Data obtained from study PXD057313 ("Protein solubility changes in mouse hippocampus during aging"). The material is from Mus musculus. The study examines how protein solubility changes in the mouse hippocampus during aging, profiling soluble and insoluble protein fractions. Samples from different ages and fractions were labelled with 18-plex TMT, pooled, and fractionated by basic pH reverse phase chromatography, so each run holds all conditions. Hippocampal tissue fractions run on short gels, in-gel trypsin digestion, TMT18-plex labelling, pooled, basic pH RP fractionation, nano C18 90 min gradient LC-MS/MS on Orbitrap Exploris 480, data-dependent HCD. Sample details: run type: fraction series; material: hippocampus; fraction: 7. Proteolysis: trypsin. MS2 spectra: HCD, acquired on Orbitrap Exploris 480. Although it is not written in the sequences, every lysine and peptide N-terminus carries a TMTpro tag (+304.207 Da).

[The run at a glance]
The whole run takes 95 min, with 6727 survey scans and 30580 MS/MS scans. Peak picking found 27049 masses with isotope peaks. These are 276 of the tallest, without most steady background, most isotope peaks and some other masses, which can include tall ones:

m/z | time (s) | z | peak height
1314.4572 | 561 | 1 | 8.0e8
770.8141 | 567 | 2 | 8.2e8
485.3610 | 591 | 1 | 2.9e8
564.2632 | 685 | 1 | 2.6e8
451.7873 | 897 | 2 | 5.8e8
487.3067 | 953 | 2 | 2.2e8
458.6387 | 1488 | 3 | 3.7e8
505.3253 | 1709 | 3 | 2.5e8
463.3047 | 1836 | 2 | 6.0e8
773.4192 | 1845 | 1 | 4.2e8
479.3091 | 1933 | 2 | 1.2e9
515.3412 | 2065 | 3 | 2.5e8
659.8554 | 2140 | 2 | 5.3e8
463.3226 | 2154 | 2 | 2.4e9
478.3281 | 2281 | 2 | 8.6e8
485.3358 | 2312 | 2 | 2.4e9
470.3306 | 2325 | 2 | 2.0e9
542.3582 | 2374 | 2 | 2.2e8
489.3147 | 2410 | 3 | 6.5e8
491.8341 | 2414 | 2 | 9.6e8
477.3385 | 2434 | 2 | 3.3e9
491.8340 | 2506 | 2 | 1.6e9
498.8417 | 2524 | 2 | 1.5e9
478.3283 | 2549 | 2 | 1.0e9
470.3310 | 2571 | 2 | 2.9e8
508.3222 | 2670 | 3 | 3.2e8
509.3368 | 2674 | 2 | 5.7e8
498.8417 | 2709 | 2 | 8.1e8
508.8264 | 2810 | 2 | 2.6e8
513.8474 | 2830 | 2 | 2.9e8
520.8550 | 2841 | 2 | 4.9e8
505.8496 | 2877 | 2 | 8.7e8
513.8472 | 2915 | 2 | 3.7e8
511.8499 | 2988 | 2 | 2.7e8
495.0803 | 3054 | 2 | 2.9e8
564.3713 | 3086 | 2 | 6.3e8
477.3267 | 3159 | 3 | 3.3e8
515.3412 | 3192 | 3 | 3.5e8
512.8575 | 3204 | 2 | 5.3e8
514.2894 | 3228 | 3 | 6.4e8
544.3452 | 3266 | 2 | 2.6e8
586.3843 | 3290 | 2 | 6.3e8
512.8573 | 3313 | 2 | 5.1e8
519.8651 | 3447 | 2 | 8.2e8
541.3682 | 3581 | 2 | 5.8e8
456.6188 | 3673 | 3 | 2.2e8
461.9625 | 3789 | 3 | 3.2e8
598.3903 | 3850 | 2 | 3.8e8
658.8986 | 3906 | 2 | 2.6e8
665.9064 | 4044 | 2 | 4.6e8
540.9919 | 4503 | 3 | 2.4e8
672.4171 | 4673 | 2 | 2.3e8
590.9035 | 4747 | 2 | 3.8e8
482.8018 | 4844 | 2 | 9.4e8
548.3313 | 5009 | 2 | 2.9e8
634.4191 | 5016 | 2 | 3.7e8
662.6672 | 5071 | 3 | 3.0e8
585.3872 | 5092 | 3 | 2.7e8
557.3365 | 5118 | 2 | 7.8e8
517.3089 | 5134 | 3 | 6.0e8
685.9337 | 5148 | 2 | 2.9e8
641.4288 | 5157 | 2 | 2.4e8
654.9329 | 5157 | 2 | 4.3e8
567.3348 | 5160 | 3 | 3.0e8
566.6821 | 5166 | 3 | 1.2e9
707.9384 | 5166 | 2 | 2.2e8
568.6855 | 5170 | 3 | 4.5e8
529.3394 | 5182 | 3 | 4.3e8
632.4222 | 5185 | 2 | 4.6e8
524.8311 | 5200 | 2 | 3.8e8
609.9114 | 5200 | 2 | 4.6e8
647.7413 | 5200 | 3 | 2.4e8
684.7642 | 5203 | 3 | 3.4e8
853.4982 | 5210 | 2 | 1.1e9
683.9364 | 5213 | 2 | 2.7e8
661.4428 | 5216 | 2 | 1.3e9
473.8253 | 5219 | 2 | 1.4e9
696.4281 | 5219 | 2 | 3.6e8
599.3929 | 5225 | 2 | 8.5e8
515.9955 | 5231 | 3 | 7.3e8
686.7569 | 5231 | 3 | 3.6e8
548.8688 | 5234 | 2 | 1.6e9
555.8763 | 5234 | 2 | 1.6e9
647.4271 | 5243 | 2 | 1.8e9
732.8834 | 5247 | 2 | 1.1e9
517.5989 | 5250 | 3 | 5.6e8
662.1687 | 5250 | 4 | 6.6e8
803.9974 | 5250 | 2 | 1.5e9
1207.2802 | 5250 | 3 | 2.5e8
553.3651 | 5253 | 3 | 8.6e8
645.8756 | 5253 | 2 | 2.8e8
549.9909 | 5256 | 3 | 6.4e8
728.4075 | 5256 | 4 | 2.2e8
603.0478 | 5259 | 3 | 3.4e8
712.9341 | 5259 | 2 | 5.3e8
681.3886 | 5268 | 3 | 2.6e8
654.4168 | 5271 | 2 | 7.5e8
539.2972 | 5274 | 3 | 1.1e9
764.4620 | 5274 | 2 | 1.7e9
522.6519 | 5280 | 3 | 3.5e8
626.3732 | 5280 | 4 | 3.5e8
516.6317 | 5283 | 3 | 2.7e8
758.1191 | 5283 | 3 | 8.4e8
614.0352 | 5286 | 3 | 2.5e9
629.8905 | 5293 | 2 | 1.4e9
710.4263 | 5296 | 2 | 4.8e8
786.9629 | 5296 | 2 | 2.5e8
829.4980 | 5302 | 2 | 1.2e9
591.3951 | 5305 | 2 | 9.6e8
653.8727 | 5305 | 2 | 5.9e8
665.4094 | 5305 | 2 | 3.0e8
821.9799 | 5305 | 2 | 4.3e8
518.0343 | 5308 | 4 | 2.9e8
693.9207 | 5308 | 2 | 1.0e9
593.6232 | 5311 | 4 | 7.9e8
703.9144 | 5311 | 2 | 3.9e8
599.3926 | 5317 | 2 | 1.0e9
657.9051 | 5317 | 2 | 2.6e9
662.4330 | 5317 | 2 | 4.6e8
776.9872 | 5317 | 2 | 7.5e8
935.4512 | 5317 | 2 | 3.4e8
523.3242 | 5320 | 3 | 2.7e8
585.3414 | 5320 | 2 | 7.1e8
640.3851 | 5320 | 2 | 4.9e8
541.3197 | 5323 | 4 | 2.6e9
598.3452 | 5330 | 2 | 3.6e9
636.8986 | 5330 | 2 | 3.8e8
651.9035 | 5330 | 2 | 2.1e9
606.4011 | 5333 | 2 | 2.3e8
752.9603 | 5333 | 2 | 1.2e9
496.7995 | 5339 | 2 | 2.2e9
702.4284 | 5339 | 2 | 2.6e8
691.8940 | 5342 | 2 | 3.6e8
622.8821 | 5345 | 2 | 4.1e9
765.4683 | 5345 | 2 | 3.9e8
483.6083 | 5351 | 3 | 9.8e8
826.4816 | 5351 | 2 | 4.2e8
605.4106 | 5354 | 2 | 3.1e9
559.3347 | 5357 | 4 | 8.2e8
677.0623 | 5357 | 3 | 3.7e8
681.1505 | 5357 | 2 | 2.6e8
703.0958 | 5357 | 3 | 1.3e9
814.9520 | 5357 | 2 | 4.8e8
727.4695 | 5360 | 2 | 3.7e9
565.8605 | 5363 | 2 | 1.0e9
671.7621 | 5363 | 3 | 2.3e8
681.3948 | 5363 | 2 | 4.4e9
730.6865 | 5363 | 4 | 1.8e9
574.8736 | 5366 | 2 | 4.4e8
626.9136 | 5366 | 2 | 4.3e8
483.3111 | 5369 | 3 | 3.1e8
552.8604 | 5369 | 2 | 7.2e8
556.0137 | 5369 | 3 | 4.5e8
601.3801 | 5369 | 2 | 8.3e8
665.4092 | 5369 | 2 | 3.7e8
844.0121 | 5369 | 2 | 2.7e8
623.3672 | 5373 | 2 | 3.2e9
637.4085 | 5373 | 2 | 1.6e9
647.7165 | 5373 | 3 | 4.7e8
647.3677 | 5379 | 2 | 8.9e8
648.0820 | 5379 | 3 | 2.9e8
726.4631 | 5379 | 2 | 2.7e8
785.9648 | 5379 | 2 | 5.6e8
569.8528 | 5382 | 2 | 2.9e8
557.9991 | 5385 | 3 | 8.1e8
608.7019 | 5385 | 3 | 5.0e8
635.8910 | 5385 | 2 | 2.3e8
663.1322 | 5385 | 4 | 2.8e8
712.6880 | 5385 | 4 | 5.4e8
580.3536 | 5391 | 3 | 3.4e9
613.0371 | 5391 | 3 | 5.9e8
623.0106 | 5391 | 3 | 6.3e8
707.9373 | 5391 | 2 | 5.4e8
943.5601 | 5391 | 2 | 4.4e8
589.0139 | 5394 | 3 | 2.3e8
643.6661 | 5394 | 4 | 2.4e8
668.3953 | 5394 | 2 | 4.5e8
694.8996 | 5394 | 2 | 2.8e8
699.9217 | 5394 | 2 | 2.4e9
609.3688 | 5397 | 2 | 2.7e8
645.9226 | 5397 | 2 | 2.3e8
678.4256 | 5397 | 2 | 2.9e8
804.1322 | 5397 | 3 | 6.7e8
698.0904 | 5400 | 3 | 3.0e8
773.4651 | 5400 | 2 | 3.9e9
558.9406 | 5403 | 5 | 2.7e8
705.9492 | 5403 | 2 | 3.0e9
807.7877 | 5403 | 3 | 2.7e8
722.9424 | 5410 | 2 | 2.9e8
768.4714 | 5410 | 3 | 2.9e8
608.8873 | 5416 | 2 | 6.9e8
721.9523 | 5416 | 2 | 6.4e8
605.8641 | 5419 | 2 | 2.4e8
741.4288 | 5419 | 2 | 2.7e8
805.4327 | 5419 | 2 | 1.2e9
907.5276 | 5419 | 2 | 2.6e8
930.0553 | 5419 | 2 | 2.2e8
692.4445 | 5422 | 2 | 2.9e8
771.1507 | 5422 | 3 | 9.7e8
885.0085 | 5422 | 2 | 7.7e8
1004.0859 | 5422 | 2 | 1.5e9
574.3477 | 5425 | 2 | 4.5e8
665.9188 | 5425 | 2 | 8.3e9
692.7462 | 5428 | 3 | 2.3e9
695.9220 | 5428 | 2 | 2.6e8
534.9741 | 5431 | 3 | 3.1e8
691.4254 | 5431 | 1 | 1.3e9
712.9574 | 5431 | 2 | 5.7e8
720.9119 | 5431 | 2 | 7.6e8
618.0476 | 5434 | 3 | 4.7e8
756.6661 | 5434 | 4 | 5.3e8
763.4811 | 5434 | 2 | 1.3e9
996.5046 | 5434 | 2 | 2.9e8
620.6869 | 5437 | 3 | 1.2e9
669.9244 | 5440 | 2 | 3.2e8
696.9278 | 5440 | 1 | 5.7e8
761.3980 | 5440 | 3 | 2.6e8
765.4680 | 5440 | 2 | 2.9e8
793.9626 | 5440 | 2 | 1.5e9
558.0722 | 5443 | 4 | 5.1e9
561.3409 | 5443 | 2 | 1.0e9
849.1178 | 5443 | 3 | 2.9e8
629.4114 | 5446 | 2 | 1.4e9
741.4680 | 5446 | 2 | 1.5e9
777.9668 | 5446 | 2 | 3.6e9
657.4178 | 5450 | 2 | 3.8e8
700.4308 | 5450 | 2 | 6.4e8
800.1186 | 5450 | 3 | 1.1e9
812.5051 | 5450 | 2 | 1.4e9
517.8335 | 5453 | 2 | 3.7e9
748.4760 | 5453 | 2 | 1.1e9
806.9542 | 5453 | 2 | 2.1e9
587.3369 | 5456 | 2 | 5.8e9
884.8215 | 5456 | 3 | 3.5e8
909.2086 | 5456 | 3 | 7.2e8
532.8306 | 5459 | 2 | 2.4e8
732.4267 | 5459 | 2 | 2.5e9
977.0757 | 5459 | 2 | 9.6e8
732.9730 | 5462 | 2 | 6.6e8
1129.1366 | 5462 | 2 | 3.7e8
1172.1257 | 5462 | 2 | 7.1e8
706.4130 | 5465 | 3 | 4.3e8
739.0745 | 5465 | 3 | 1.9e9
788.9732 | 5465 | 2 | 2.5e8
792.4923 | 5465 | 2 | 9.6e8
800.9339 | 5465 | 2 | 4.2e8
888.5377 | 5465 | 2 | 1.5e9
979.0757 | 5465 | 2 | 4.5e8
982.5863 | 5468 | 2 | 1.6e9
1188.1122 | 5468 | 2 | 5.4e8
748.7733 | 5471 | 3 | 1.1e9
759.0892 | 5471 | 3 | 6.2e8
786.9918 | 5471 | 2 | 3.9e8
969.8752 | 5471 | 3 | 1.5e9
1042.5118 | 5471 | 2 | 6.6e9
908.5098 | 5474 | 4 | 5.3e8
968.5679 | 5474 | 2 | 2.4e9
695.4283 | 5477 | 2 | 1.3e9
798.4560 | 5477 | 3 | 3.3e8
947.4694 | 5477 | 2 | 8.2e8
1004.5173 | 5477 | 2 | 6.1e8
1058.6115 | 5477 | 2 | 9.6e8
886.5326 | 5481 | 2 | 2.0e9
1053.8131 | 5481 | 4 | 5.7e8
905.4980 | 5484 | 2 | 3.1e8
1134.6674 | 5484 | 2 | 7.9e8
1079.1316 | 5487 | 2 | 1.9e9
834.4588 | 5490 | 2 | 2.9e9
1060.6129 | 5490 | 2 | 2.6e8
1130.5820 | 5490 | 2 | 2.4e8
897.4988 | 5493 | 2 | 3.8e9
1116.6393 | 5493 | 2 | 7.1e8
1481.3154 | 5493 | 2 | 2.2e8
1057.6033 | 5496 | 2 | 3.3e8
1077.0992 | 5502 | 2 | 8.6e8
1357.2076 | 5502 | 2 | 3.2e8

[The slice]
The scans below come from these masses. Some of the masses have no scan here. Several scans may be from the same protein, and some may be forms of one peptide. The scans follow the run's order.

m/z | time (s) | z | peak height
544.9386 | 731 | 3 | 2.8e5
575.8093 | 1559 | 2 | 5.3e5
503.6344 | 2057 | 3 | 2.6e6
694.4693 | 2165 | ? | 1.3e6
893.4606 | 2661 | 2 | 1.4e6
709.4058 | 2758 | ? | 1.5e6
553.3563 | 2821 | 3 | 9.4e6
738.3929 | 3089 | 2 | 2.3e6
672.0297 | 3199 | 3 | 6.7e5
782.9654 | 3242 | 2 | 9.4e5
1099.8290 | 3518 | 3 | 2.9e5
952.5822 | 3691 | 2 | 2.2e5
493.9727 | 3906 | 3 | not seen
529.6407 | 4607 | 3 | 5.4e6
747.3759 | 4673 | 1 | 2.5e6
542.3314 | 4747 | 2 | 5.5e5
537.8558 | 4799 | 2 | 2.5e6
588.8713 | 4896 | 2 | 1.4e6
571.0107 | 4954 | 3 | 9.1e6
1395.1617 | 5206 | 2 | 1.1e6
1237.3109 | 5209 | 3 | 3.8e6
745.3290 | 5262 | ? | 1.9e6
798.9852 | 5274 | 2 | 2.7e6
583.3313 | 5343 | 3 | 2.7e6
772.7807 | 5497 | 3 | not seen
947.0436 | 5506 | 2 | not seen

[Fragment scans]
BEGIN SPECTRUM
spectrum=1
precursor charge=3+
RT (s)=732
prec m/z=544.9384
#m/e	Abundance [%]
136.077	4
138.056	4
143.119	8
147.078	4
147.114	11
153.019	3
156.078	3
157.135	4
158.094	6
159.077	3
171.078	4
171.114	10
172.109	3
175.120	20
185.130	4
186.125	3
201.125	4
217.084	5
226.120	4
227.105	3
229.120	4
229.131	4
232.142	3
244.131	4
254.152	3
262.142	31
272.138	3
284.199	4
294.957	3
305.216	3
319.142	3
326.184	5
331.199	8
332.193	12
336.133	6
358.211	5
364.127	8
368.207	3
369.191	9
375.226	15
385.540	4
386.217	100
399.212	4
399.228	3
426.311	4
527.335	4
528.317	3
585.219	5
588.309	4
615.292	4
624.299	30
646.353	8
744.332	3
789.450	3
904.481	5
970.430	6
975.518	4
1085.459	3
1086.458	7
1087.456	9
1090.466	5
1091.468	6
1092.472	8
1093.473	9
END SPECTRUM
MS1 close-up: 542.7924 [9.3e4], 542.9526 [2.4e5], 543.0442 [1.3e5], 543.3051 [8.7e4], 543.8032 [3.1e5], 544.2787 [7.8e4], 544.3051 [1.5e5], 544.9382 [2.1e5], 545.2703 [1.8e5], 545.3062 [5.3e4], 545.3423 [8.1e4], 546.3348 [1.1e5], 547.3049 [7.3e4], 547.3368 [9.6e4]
Rank 1: SRDPEEGGDPGGR
Probability: 0.99
From: Ral guanine nucleotide dissociation stimulator-like 2 (Rgl2, Q61193)
Peaks accounted for: 158.094: y1-17 | 175.120: y1 | 227.105: PE internal | 232.142: y2 | 272.138: y3-17 | 305.216: whole tag | 332.193: b3^2 | 368.207: y4-18 | 369.191: y4-17 | 386.217: y4 | 585.219: PEEGGD internal | 615.292: y7 | 624.299: b9^2 | 646.353: b3-17 | 744.332: y8 | 970.430: y10 | 1085.459: y11

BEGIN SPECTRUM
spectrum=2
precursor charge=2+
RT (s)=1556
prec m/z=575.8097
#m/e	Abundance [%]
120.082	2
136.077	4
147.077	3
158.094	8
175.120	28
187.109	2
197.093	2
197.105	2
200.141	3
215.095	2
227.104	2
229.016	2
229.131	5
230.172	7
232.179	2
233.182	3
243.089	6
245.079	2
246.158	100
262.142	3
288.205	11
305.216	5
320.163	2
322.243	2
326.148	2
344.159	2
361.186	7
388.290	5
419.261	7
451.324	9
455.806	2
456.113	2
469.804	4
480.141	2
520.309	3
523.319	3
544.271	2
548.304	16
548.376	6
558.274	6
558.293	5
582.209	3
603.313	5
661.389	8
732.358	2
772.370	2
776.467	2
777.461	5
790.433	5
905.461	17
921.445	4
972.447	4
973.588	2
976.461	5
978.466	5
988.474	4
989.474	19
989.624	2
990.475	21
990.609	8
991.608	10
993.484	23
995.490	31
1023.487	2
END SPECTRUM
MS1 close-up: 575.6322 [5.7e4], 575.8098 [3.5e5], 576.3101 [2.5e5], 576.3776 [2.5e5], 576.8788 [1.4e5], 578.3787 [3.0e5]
Rank 1: NEIEDAR
Probability: 0.99
From: NAD-capped RNA hydrolase NUDT12 (Nudt12, Q9DCN1)
Peaks accounted for: 158.094: y1-17 | 175.120: y1 | 229.131: y2-17 | 245.079: ED internal | 246.158: y2 | 305.216: whole tag | 344.159: y3-17 | 361.186: y3 | 419.261: b1 | 520.309: a2 | 548.304: b2 | 603.313: y5 | 661.389: b3 | 732.358: y6 | 790.433: b4 | 905.461: b5

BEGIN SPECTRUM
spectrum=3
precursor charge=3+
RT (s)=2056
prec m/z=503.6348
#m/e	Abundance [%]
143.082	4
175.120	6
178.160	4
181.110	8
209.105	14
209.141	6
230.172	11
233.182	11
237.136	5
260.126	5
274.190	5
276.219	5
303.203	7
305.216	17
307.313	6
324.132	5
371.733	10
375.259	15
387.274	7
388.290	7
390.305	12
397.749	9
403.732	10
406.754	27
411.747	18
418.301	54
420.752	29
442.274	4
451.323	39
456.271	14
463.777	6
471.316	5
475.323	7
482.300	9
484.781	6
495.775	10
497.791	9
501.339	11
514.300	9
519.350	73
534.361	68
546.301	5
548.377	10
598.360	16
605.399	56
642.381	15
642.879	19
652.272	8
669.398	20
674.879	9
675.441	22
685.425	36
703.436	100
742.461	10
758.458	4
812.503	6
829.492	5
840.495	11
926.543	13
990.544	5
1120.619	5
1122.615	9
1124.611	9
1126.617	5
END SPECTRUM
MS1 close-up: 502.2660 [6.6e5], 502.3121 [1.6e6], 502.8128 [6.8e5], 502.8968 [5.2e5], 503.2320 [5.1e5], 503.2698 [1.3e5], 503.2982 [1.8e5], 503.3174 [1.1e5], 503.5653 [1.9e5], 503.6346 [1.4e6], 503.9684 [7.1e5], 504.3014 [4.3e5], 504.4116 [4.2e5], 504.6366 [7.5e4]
Rank 1: ITPSHAM[Oxidation]K
Probability: 0.99
From: U2 small nuclear ribonucleoprotein B'' (Snrpb2, Q9CQI7)
Peaks accounted for: 181.110: HA-28 internal | 209.105: HA internal | 305.216: whole tag | 371.733: y4-64^2 | 390.305: a1 | 403.732: y4^2 | 411.747: b5-18^2 | 418.301: b1 | 420.752: b5^2 | 451.323: y1 | 456.271: b6^2 | 463.777: y6-64^2 | 482.300: prec-64^3 | 495.775: y6^2 | 501.339: b2-18 | 514.300: y7-64^2 | 519.350: b2 | 534.361: y2-64 | 546.301: y7^2 | 598.360: y2 | 605.399: y3-64 | 669.398: y3 | 675.441: a4 | 685.425: b4-18 | 703.436: b4 | 742.461: y4-64 | 812.503: a5 | 829.492: y5-64 | 840.495: b5 | 926.543: y6-64 | 990.544: y6

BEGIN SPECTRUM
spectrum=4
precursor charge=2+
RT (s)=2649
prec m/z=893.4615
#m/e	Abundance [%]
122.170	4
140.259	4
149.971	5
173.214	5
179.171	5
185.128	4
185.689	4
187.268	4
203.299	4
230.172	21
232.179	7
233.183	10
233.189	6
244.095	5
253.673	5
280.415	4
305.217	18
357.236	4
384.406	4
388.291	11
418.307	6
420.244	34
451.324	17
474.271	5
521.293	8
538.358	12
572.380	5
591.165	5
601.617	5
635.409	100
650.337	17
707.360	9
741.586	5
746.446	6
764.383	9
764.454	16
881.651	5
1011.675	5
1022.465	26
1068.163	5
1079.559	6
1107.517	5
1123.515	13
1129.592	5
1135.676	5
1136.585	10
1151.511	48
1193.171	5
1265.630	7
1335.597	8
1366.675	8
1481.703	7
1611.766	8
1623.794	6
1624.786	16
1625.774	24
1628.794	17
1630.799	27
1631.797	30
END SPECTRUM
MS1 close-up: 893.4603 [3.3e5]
Rank 1: DTEGGEEEPSK
Probability: 0.99
From: Transmembrane protein 94 (Tmem94, Q7TSH8)
Peaks accounted for: 244.095: EGG internal | 305.217: whole tag | 420.244: b1 | 451.324: y1 | 521.293: b2 | 538.358: y2 | 635.409: y3 | 650.337: b3 | 707.360: b4 | 746.446: y4-18 | 764.383: b5 | 764.454: y4 | 1022.465: b7 | 1079.559: y7 | 1123.515: a8 | 1136.585: y8 | 1151.511: b8 | 1265.630: y9 | 1335.597: b10 | 1366.675: y10

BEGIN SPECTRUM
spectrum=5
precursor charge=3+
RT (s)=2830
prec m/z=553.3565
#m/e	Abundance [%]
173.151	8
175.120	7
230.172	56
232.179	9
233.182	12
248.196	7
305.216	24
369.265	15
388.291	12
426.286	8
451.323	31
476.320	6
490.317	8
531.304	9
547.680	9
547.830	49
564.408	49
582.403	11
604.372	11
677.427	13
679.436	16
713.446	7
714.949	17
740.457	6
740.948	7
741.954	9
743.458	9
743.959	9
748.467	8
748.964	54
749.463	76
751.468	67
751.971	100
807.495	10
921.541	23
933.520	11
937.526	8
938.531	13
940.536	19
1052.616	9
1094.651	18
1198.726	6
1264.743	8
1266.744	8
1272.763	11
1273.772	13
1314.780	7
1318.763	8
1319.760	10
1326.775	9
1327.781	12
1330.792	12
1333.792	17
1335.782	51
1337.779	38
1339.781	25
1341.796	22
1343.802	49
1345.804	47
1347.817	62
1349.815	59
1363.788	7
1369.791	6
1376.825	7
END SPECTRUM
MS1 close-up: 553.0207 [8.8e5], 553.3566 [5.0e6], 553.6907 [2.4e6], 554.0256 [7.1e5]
Rank 1: NKAGDLK
Probability: 0.70
Next best: KNAGDLK (0.10)
From: U3 small nucleolar ribonucleoprotein protein MPP10 (Mphosph10, Q810V0), if the peptide is right
Peaks accounted for (top candidate): 305.216: whole tag | 426.286: b2^2 | 451.323: y1 | 490.317: b4^2 | 547.680: prec-17^3 | 547.830: b5^2 | 564.408: y2 | 604.372: b6^2 | 679.436: y3 | 807.495: y5 | 1094.651: b5

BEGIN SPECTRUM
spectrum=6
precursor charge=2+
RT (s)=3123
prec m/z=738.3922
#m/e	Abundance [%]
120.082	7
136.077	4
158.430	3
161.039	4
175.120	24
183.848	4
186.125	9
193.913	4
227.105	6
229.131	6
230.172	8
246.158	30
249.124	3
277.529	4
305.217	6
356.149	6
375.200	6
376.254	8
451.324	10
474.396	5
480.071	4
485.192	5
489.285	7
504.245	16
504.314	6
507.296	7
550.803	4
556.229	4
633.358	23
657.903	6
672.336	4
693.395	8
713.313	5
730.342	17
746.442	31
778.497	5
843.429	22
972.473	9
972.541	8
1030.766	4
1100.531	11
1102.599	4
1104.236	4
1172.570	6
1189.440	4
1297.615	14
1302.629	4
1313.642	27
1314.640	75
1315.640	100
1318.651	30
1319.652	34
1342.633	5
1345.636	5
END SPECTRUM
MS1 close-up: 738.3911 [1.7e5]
Rank 1: AQELPEEEAR
Probability: 0.99
From: Sarcospan (Sspn, Q62147)
Peaks accounted for: 175.120: y1 | 229.131: y2-17 | 246.158: y2 | 305.217: whole tag | 356.149: PEE internal | 375.200: y3 | 376.254: b1 | 485.192: PEEE internal | 504.245: y4 | 504.314: b2 | 556.229: PEEEA internal | 633.358: b3 | 713.313: y6-17 | 730.342: y6 | 746.442: b4 | 843.429: y7 | 972.473: y8 | 972.541: b6 | 1100.531: y9

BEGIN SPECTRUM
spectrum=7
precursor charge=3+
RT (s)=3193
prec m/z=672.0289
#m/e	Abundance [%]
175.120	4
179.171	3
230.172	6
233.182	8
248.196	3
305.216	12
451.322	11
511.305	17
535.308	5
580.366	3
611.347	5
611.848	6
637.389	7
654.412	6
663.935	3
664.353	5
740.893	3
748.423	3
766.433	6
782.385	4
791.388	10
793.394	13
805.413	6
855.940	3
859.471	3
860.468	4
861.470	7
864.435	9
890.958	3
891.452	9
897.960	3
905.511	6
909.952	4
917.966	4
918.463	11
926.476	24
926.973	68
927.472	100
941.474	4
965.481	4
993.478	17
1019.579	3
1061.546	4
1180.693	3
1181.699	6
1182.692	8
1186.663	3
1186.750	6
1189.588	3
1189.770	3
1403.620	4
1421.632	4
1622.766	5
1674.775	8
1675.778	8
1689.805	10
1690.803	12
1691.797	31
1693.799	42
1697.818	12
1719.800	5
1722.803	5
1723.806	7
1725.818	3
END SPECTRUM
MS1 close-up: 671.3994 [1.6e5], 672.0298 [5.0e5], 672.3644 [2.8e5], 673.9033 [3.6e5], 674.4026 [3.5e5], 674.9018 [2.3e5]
Rank 1: TEEEAEVREGEK
Probability: 0.99
From: Pinin (Pnn, O35691)
Peaks accounted for: 305.216: whole tag | 451.322: y1 | 511.305: y6^2 | 535.308: b2 | 580.366: y2 | 611.347: y8^2 | 611.848: y8^2 isotope | 637.389: y3 | 664.353: b3 | 748.423: y4-18 | 766.433: y4 | 782.385: b11^2 | 793.394: b4 | 864.435: b5 | 905.511: y5-17 | 965.481: a6 | 993.478: b6

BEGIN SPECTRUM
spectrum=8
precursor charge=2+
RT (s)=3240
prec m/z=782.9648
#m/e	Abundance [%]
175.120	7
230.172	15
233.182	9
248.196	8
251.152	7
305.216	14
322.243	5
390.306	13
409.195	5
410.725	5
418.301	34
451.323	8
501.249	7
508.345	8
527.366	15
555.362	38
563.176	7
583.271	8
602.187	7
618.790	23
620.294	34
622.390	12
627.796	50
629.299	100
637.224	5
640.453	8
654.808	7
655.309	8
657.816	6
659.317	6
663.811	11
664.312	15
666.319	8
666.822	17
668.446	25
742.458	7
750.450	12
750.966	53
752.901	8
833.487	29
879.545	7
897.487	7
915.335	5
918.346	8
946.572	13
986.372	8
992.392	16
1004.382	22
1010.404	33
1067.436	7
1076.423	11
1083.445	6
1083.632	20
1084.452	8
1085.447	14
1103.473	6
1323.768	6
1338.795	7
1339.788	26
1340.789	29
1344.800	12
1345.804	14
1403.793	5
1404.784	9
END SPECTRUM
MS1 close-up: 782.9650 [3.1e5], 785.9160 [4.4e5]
Rank 1: IHLM[Oxidation]QNGK
Probability: 0.99
From: Synaptotagmin-1 (Syt1, P46096) (or a close relative)
Peaks accounted for: 305.216: whole tag | 390.306: a1 | 418.301: b1 | 451.323: y1 | 508.345: y2 | 527.366: a2 | 555.362: b2 | 622.390: y3 | 640.453: a3 | 668.446: b3 | 750.450: y4 | 750.966: prec-64^2 | 833.487: y5-64 | 879.545: b5-64 | 897.487: y5 | 946.572: y6-64 | 1083.632: y7-64

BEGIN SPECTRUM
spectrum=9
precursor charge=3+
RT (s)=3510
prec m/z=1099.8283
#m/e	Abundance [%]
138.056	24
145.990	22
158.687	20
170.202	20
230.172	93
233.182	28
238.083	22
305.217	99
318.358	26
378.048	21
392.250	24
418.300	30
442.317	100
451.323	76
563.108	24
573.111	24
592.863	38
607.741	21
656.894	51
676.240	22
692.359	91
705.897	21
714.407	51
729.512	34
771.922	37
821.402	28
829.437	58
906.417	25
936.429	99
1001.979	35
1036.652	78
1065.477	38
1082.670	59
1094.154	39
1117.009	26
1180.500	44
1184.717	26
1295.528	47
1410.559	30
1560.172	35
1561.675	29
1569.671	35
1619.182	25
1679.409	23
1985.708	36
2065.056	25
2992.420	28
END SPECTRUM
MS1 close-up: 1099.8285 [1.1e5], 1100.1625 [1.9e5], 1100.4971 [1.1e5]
Rank 1: SANDEDEDDDDDDDDQGEDKK
Probability: 0.99
From: Family with sequence similarity 171, member A1 (Fam171a1, A2ATK9)
Peaks accounted for: 305.217: whole tag | 392.250: b1 | 442.317: y2^2 | 451.323: y1 | 592.863: y5^2 | 656.894: y6^2 | 692.359: b4 | 705.897: y7-17^2 | 714.407: y7^2 | 771.922: y8^2 | 821.402: b5 | 829.437: y9^2 | 936.429: b6 | 1001.979: y12^2 | 1065.477: b7 | 1094.154: prec-17^3 | 1117.009: y14^2 | 1180.500: b8 | 1184.717: y5 | 1295.528: b9 | 1410.559: b10 | 1985.708: b15

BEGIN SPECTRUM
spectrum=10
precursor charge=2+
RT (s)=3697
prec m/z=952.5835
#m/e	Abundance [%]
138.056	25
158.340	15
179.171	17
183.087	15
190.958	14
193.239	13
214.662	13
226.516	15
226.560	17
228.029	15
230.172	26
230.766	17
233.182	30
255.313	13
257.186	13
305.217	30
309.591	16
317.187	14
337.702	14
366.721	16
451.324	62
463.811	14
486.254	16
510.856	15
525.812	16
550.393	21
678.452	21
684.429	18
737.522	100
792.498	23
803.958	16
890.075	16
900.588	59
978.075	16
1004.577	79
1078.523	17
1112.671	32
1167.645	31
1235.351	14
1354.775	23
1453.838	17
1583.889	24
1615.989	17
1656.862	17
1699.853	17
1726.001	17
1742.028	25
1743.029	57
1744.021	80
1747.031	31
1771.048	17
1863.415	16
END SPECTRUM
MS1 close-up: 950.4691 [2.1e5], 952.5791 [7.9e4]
Rank 1: KYPDNQVK
Probability: 0.99
From: Dedicator of cytokinesis protein 10 (Dock10, Q8BZN6)
Peaks accounted for: 305.217: whole tag | 451.324: y1 | 550.393: y2 | 678.452: y3 | 737.522: b1 | 792.498: y4 | 900.588: b2 | 1004.577: y6 | 1112.671: b4 | 1167.645: y7 | 1354.775: b6 | 1453.838: b7

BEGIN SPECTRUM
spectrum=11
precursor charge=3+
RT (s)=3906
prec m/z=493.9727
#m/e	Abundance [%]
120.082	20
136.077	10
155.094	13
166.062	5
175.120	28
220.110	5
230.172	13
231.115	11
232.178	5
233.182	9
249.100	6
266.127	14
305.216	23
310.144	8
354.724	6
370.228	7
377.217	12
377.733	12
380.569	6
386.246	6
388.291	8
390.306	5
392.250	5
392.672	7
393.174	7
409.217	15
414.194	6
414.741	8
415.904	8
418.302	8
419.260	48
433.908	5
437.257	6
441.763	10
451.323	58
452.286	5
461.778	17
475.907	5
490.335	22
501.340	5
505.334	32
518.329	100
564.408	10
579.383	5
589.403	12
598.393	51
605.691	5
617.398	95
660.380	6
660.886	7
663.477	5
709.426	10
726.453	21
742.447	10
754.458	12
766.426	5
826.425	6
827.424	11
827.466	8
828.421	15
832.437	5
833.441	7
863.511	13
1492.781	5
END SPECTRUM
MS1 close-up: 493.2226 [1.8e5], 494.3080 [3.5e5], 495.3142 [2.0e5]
Rank 1: NVVHQFK
Probability: 0.99
From: Round spermatid basic protein 1-like (Rsbn1l, D3Z0K6)
Peaks accounted for: 120.082: imm(F) | 266.127: HQ internal | 305.216: whole tag | 377.733: b4^2 | 419.260: b1 | 441.763: b5^2 | 451.323: y1 | 490.335: a2 | 518.329: b2 | 589.403: a3 | 598.393: y2 | 617.398: b3 | 709.426: y3-17 | 726.453: y3 | 754.458: b4 | 863.511: y4

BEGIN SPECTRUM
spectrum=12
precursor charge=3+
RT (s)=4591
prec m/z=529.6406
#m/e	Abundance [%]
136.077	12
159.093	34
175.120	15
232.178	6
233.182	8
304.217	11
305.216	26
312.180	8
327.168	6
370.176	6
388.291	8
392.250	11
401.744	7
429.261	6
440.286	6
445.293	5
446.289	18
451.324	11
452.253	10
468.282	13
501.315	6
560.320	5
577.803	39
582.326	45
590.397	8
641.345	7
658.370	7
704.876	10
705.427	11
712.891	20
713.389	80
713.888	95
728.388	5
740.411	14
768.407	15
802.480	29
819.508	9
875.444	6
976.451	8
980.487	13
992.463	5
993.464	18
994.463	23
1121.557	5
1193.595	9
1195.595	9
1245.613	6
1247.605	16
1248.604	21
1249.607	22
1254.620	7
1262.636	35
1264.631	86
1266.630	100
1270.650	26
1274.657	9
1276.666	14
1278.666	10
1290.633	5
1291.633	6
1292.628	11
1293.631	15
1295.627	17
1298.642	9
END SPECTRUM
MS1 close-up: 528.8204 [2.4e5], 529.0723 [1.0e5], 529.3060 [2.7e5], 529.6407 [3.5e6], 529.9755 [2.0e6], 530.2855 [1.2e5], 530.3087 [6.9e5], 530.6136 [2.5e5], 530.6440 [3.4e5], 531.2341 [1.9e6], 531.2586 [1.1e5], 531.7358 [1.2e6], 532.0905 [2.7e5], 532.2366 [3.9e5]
Rank 1: YNWPDRK
Probability: 0.98
From: Voltage-dependent calcium channel subunit alpha-2/delta-3 (Cacna2d3, Q9Z1L5) (or a close relative)
Peaks accounted for: 136.077: imm(Y) | 159.093: imm(W) | 304.217: y2^2 | 305.216: whole tag | 401.744: y4-17^2 | 440.286: a1 | 451.324: y1 | 468.282: b1 | 560.320: y6^2 | 582.326: b2 | 590.397: y2-17 | 705.427: y3-17 | 740.411: a3 | 768.407: b3 | 802.480: y4-17 | 819.508: y4 | 980.487: b5

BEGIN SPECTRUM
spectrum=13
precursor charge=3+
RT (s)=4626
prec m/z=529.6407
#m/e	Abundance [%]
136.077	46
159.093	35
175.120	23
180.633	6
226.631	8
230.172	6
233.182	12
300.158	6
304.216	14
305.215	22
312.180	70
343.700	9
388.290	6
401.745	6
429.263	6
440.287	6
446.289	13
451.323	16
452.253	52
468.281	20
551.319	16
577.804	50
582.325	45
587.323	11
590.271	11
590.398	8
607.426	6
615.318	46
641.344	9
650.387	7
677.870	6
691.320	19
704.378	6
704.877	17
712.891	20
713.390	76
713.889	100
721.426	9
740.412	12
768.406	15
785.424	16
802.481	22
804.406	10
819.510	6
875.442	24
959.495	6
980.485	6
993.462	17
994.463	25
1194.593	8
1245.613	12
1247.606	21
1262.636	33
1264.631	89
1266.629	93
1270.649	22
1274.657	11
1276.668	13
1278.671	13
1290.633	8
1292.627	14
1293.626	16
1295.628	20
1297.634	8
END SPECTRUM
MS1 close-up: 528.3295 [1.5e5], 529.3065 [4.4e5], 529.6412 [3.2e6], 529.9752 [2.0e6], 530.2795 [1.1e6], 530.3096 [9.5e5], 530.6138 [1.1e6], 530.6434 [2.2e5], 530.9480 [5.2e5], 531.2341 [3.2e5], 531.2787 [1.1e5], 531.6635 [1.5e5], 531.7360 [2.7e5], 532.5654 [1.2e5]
Same precursor as scan 12. Shared peaks include scan 12's b1, b2, b3, b5, y1, y2^2 and y4.
Rank 1: YNWPDRK
Probability: 0.98
From: Voltage-dependent calcium channel subunit alpha-2/delta-3 (Cacna2d3, Q9Z1L5) (or a close relative)
Peaks accounted for: 136.077: imm(Y) | 159.093: imm(W) | 304.216: y2^2 | 305.215: whole tag | 401.745: y4-17^2 | 440.287: a1 | 451.323: y1 | 468.281: b1 | 551.319: y6-18^2 | 582.325: b2 | 590.398: y2-17 | 607.426: y2 | 740.412: a3 | 768.406: b3 | 802.481: y4-17 | 819.510: y4 | 980.485: b5

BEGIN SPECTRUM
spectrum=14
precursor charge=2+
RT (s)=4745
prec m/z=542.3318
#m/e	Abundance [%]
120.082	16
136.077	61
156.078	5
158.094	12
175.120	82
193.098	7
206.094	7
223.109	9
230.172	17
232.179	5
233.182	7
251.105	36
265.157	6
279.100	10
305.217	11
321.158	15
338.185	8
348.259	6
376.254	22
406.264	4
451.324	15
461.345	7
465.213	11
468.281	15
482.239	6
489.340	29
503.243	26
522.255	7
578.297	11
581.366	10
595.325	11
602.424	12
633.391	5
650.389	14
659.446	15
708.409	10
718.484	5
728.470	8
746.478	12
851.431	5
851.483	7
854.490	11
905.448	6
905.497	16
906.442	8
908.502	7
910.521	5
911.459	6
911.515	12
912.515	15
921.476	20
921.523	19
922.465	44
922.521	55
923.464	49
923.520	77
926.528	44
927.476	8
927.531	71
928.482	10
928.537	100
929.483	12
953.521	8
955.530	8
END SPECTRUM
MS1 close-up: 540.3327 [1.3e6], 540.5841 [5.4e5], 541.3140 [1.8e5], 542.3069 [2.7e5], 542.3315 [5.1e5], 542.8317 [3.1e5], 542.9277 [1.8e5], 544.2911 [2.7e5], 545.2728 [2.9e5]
Rank 1: AILGSYR
Probability: 0.99
From: Protein capicua homolog (Cic, Q924A2)
Peaks accounted for: 136.077: imm(Y) | 158.094: y1-17 | 175.120: y1 | 305.217: whole tag | 321.158: y2-17 | 338.185: y2 | 348.259: a1 | 376.254: b1 | 461.345: a2 | 465.213: y4-17 | 482.239: y4 | 489.340: b2 | 578.297: y5-17 | 595.325: y5 | 602.424: b3 | 659.446: b4 | 708.409: y6 | 718.484: a5 | 728.470: b5-18 | 746.478: b5

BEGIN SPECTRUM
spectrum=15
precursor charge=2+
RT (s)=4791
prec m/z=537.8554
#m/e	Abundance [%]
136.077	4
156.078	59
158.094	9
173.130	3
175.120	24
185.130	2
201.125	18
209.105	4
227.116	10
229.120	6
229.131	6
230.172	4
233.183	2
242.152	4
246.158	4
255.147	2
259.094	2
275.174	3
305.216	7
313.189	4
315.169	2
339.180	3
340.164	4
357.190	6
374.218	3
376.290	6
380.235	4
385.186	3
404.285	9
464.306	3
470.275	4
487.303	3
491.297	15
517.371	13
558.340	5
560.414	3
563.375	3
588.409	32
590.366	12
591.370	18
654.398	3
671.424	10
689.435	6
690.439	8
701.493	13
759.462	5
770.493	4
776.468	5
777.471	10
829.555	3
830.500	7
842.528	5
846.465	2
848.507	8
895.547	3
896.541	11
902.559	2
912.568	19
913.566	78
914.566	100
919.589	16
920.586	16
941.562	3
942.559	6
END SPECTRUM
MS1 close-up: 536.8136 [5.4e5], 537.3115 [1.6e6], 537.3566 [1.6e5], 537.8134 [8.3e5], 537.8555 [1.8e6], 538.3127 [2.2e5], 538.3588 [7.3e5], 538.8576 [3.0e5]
Rank 1: VLAIQAR
Probability: 0.85
Next best: VLALQAR (0.10)
From: non-specific serine/threonine protein kinase (Srpk2, O08551)
Peaks accounted for (top candidate): 158.094: y1-17 | 175.120: y1 | 229.131: y2-17 | 246.158: y2 | 305.216: whole tag | 313.189: AIQ internal | 357.190: y3-17 | 374.218: y3 | 376.290: a1 | 404.285: b1 | 470.275: y4-17 | 487.303: y4 | 517.371: b2 | 558.340: y5 | 560.414: a3 | 588.409: b3 | 654.398: y6-17 | 671.424: y6 | 701.493: b4 | 829.555: b5

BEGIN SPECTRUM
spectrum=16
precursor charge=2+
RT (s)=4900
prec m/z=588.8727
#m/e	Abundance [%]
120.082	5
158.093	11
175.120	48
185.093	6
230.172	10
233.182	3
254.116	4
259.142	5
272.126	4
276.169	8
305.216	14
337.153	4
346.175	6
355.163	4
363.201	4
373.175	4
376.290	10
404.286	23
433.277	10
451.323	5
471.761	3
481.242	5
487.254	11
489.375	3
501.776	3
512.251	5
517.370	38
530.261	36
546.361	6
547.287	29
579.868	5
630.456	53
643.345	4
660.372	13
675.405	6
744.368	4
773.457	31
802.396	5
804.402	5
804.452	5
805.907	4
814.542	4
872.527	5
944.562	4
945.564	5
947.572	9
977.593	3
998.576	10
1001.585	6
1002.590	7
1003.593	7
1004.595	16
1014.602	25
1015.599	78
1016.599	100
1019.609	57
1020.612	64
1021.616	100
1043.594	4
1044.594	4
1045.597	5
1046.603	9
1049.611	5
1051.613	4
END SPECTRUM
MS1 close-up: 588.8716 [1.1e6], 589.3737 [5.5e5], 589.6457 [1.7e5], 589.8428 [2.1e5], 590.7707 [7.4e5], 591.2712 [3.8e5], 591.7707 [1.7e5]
Rank 1: VLLPSSTR
Probability: 0.98
From: Protein capicua homolog (Cic, Q924A2)
Peaks accounted for: 158.093: y1-17 | 175.120: y1 | 254.116: PSS-18 internal | 259.142: y2-17 | 272.126: PSS internal | 276.169: y2 | 305.216: whole tag | 346.175: y3-17 | 363.201: y3 | 373.175: PSST internal | 376.290: a1 | 404.286: b1 | 489.375: a2 | 517.370: b2 | 530.261: y5-17 | 547.287: y5 | 579.868: prec-18^2 | 630.456: b3 | 643.345: y6-17 | 660.372: y6 | 773.457: y7 | 814.542: b5

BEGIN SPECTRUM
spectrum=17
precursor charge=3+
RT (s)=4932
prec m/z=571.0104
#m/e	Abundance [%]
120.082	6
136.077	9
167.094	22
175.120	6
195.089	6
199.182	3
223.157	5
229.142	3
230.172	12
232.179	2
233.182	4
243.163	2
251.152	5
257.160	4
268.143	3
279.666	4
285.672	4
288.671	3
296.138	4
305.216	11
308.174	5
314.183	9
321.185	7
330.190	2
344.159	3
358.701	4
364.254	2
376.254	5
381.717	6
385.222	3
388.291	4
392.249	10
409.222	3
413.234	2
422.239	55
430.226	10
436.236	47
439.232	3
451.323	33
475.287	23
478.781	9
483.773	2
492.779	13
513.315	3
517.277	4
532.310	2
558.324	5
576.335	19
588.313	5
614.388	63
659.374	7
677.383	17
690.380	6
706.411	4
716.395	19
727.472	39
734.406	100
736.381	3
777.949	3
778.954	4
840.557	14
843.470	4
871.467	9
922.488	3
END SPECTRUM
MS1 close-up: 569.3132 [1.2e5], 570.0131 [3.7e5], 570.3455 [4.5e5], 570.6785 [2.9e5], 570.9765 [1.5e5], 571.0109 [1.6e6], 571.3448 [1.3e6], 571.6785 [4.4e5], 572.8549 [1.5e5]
Rank 1: no reliable match

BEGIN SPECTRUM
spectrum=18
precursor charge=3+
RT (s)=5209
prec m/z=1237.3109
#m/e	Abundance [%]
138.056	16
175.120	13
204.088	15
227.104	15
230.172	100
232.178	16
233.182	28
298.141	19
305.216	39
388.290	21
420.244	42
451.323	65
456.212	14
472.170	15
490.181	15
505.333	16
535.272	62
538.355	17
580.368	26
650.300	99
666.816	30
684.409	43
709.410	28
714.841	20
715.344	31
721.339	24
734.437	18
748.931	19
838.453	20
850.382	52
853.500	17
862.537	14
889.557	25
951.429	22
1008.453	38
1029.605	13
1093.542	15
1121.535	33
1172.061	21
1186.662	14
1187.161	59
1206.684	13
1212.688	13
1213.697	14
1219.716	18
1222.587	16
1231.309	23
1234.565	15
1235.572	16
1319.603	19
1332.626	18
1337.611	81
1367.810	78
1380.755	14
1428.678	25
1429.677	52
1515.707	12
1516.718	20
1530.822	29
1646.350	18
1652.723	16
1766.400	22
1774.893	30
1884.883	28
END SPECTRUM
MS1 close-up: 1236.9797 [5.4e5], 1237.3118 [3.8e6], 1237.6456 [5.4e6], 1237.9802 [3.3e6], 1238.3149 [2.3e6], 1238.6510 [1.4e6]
Rank 1: DDDAETGLTDGEEKEEPKEEEK
Probability: 0.99
From: Synaptotagmin-1 (Syt1, P46096)
Peaks accounted for: 227.104: EP internal | 305.216: whole tag | 420.244: b1 | 451.323: y1 | 535.272: b2 | 580.368: y2 | 650.300: b3 | 684.409: y6^2 | 709.410: y3 | 721.339: b4 | 748.931: y7^2 | 838.453: y4 | 850.382: b5 | 951.429: b6 | 1008.453: b7 | 1029.605: y9^2 | 1093.542: a8 | 1121.535: b8 | 1172.061: b16^2 | 1187.161: y12^2 | 1222.587: b9 | 1231.309: prec-18^3 | 1319.603: b10-18 | 1337.611: b10 | 1367.810: y6 | 1530.822: y19^2 | 1652.723: b13

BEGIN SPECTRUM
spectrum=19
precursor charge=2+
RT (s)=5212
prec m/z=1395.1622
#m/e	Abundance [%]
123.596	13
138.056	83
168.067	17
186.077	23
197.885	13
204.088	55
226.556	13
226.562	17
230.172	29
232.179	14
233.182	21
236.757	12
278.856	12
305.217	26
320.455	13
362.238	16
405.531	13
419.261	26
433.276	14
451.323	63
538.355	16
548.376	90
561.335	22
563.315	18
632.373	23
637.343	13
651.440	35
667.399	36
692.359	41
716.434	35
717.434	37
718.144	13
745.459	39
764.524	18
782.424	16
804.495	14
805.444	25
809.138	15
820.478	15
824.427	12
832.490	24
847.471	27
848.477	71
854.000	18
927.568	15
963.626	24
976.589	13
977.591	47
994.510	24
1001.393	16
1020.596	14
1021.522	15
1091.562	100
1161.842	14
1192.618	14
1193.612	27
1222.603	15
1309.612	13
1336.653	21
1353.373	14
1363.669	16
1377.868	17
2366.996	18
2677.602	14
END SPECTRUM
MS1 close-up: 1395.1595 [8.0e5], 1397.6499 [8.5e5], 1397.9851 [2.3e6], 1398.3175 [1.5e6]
Rank 1: GNSELSEAENM[Oxidation]DTPPDDESK
Probability: 0.99
From: Interleukin enhancer-binding factor 3 (Ilf3, Q9Z1X4)
Peaks accounted for: 305.217: whole tag | 362.238: b1 | 451.323: y1 | 538.355: y2 | 563.315: b3 | 667.399: y3 | 692.359: b4 | 782.424: y4 | 805.444: b5 | 994.510: y6 | 1021.522: b7 | 1091.562: y7 | 1192.618: y8

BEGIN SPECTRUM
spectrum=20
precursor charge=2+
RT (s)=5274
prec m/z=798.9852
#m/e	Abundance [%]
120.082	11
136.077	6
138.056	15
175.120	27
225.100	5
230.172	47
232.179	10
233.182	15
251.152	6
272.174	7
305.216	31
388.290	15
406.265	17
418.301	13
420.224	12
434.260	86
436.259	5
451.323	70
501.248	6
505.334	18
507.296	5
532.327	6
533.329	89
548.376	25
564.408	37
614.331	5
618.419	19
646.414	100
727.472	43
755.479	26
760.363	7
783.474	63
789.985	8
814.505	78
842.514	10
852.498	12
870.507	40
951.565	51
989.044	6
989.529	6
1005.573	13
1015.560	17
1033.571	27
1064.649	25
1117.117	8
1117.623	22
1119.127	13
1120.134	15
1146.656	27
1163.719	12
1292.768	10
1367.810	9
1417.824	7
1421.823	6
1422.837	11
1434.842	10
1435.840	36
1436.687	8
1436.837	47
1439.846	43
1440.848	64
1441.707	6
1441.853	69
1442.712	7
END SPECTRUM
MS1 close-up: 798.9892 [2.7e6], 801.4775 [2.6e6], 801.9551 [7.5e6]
Rank 1: EVLHSYLK
Probability: 0.90
From: Mitochondrial-processing peptidase subunit alpha (Pmpca, Q9DC61)
Peaks accounted for: 136.077: imm(Y) | 225.100: HS internal | 251.152: LH internal | 305.216: whole tag | 406.265: a1 | 434.260: b1 | 451.323: y1 | 501.248: LHSY internal | 505.334: a2 | 533.329: b2 | 564.408: y2 | 618.419: a3 | 646.414: b3 | 727.472: y3 | 755.479: a4 | 783.474: b4 | 789.985: prec-18^2 | 814.505: y4 | 842.514: a5 | 852.498: b5-18 | 870.507: b5 | 951.565: y5 | 1005.573: a6 | 1015.560: b6-18 | 1033.571: b6 | 1064.649: y6 | 1146.656: b7 | 1163.719: y7

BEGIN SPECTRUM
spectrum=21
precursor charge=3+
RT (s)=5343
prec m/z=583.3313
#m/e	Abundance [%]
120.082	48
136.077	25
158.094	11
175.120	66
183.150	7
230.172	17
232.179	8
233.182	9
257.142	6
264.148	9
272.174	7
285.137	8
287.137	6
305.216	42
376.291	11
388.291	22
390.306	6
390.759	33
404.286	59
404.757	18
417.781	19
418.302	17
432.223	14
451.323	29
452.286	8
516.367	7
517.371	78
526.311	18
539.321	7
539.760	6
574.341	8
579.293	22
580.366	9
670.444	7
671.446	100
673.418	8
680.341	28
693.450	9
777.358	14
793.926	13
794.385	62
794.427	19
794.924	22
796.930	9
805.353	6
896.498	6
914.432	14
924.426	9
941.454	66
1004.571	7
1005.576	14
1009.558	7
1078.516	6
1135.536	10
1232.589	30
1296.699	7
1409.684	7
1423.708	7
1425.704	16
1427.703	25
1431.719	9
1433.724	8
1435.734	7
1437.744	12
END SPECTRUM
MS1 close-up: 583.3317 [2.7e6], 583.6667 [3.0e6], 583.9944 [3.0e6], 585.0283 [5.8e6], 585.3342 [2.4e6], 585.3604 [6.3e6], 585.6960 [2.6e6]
Rank 1: FSMEDLNKR
Probability: 0.45
From: Cyclin-dependent kinase 18 (Cdk18, Q04899), if the peptide is right
Peaks accounted for: 120.082: imm(F) | 158.094: y1-17 | 175.120: y1 | 305.216: whole tag | 417.781: y4^2 | 452.286: b1 | 539.321: b2 | 914.432: b5 | 1296.699: y8
Probably mixed in: VLPGHFNTFGAER/3 at m/z 583.66, with 432.223: y4 | 517.371: b2 | 579.293: y5 | 671.446: b4 | 680.341: y6 | 794.385: y7 | 941.454: y8 | 1078.516: y9 | 1135.536: y10 | 1232.589: y11

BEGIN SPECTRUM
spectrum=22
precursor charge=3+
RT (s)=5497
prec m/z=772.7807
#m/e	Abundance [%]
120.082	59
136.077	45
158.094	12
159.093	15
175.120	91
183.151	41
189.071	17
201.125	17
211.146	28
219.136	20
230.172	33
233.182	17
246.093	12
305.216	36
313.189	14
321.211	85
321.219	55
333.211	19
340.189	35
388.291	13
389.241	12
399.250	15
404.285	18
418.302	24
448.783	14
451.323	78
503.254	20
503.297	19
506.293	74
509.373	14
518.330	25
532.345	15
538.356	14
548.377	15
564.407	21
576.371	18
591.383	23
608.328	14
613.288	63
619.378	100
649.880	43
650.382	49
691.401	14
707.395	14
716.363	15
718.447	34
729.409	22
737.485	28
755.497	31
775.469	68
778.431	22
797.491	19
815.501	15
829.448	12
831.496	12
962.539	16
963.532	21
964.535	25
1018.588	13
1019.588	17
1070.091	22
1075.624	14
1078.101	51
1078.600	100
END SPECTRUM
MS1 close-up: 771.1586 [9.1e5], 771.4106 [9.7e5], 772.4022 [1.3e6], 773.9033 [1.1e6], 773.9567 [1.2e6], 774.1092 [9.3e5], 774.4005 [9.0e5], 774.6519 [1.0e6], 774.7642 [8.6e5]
Rank 1: VTGEVLDILSRLPESVER
Probability: 0.90
From: Flotillin-1 (Flot1, O08917)
Peaks accounted for: 158.094: y1-17 | 175.120: y1 | 305.216: whole tag | 404.285: b1 | 649.880: y11^2 | 650.382: y11^2 isotope | 691.401: b4 | 707.395: y12^2 | 716.363: y6 | 829.448: y7 | 1018.588: b7

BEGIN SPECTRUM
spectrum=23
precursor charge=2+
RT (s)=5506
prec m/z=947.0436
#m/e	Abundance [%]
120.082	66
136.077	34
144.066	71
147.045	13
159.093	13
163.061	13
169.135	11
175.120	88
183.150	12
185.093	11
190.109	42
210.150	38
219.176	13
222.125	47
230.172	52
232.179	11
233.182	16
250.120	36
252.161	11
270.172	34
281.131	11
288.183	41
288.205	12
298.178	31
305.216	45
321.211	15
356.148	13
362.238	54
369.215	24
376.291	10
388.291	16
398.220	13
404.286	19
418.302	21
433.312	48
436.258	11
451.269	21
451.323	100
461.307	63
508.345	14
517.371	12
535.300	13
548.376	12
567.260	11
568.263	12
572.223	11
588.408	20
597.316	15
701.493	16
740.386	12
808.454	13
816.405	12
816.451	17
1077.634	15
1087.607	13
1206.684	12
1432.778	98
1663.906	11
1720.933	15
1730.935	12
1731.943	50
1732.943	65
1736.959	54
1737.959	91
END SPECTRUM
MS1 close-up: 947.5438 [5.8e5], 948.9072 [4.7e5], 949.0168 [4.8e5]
Rank 1: GVPEELTGLLEYLR
Probability: 0.99
From: Transient receptor potential cation channel subfamily V member 2 (Trpv2, Q9WTR1)
Peaks accounted for: 136.077: imm(Y) | 175.120: y1 | 288.205: y2 | 305.216: whole tag | 356.148: PEE internal | 362.238: b1 | 433.312: a2 | 451.269: y3 | 461.307: b2 | 816.451: b5 | 1077.634: y9 | 1087.607: b8 | 1206.684: y10 | 1432.778: y12

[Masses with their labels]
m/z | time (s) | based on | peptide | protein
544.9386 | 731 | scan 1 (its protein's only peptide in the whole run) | SRDPEEGGDPGGR | Rgl2 (rests on one peptide)
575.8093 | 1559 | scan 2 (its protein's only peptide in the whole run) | NEIEDAR | Nudt12 (rests on one peptide)
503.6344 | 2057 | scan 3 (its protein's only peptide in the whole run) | ITPSHAM[Oxidation]K | Snrpb2 (rests on one peptide)
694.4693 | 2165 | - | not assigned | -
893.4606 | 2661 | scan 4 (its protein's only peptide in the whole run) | DTEGGEEEPSK | Tmem94 (rests on one peptide)
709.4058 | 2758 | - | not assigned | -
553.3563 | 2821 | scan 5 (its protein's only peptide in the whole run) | NKAGDLK (uncertain) | Mphosph10, if the peptide is right (rests on one peptide)
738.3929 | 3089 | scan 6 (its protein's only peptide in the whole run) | AQELPEEEAR | Sspn (rests on one peptide)
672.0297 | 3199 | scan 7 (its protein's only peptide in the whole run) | TEEEAEVREGEK | Pnn (rests on one peptide)
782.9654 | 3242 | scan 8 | IHLM[Oxidation]QNGK | Syt1 (or a close relative)
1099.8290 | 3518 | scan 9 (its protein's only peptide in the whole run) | SANDEDEDDDDDDDDQGEDKK | Fam171a1 (rests on one peptide)
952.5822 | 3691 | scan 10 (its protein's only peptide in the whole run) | KYPDNQVK | Dock10 (rests on one peptide)
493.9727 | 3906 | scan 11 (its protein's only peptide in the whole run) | NVVHQFK | Rsbn1l (rests on one peptide)
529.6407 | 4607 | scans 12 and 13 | YNWPDRK | Cacna2d3 (or a close relative)
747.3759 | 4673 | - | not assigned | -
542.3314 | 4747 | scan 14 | AILGSYR | Cic
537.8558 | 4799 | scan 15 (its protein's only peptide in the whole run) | VLAIQAR | Srpk2 (rests on one peptide)
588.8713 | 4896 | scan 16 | VLLPSSTR | Cic
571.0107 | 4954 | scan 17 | not assigned | -
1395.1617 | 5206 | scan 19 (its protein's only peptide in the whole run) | GNSELSEAENM[Oxidation]DTPPDDESK | Ilf3 (rests on one peptide)
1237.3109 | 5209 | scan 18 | DDDAETGLTDGEEKEEPKEEEK | Syt1
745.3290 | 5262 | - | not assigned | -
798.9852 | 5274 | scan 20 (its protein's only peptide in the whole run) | EVLHSYLK | Pmpca (rests on one peptide)
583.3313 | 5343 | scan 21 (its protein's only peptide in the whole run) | FSMEDLNKR (only a guess) | Cdk18, if the peptide is right (rests on one peptide)
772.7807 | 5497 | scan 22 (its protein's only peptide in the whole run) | VTGEVLDILSRLPESVER | Flot1 (rests on one peptide)
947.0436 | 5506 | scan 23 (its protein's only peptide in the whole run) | GVPEELTGLLEYLR | Trpv2 (rests on one peptide)

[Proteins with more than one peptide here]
- Scans 8 and 18: 2 peptides of Synaptotagmin-1 (Syt1, P46096). These scans cover residues 120-141 and 314-321 of its 421 residues. 1 of the peptides could also come from a close relative.
- Scans 14 and 16: 2 peptides of Protein capicua homolog (Cic, Q924A2). These scans cover residues 1901-1908 and 2287-2293 of its 2510 residues.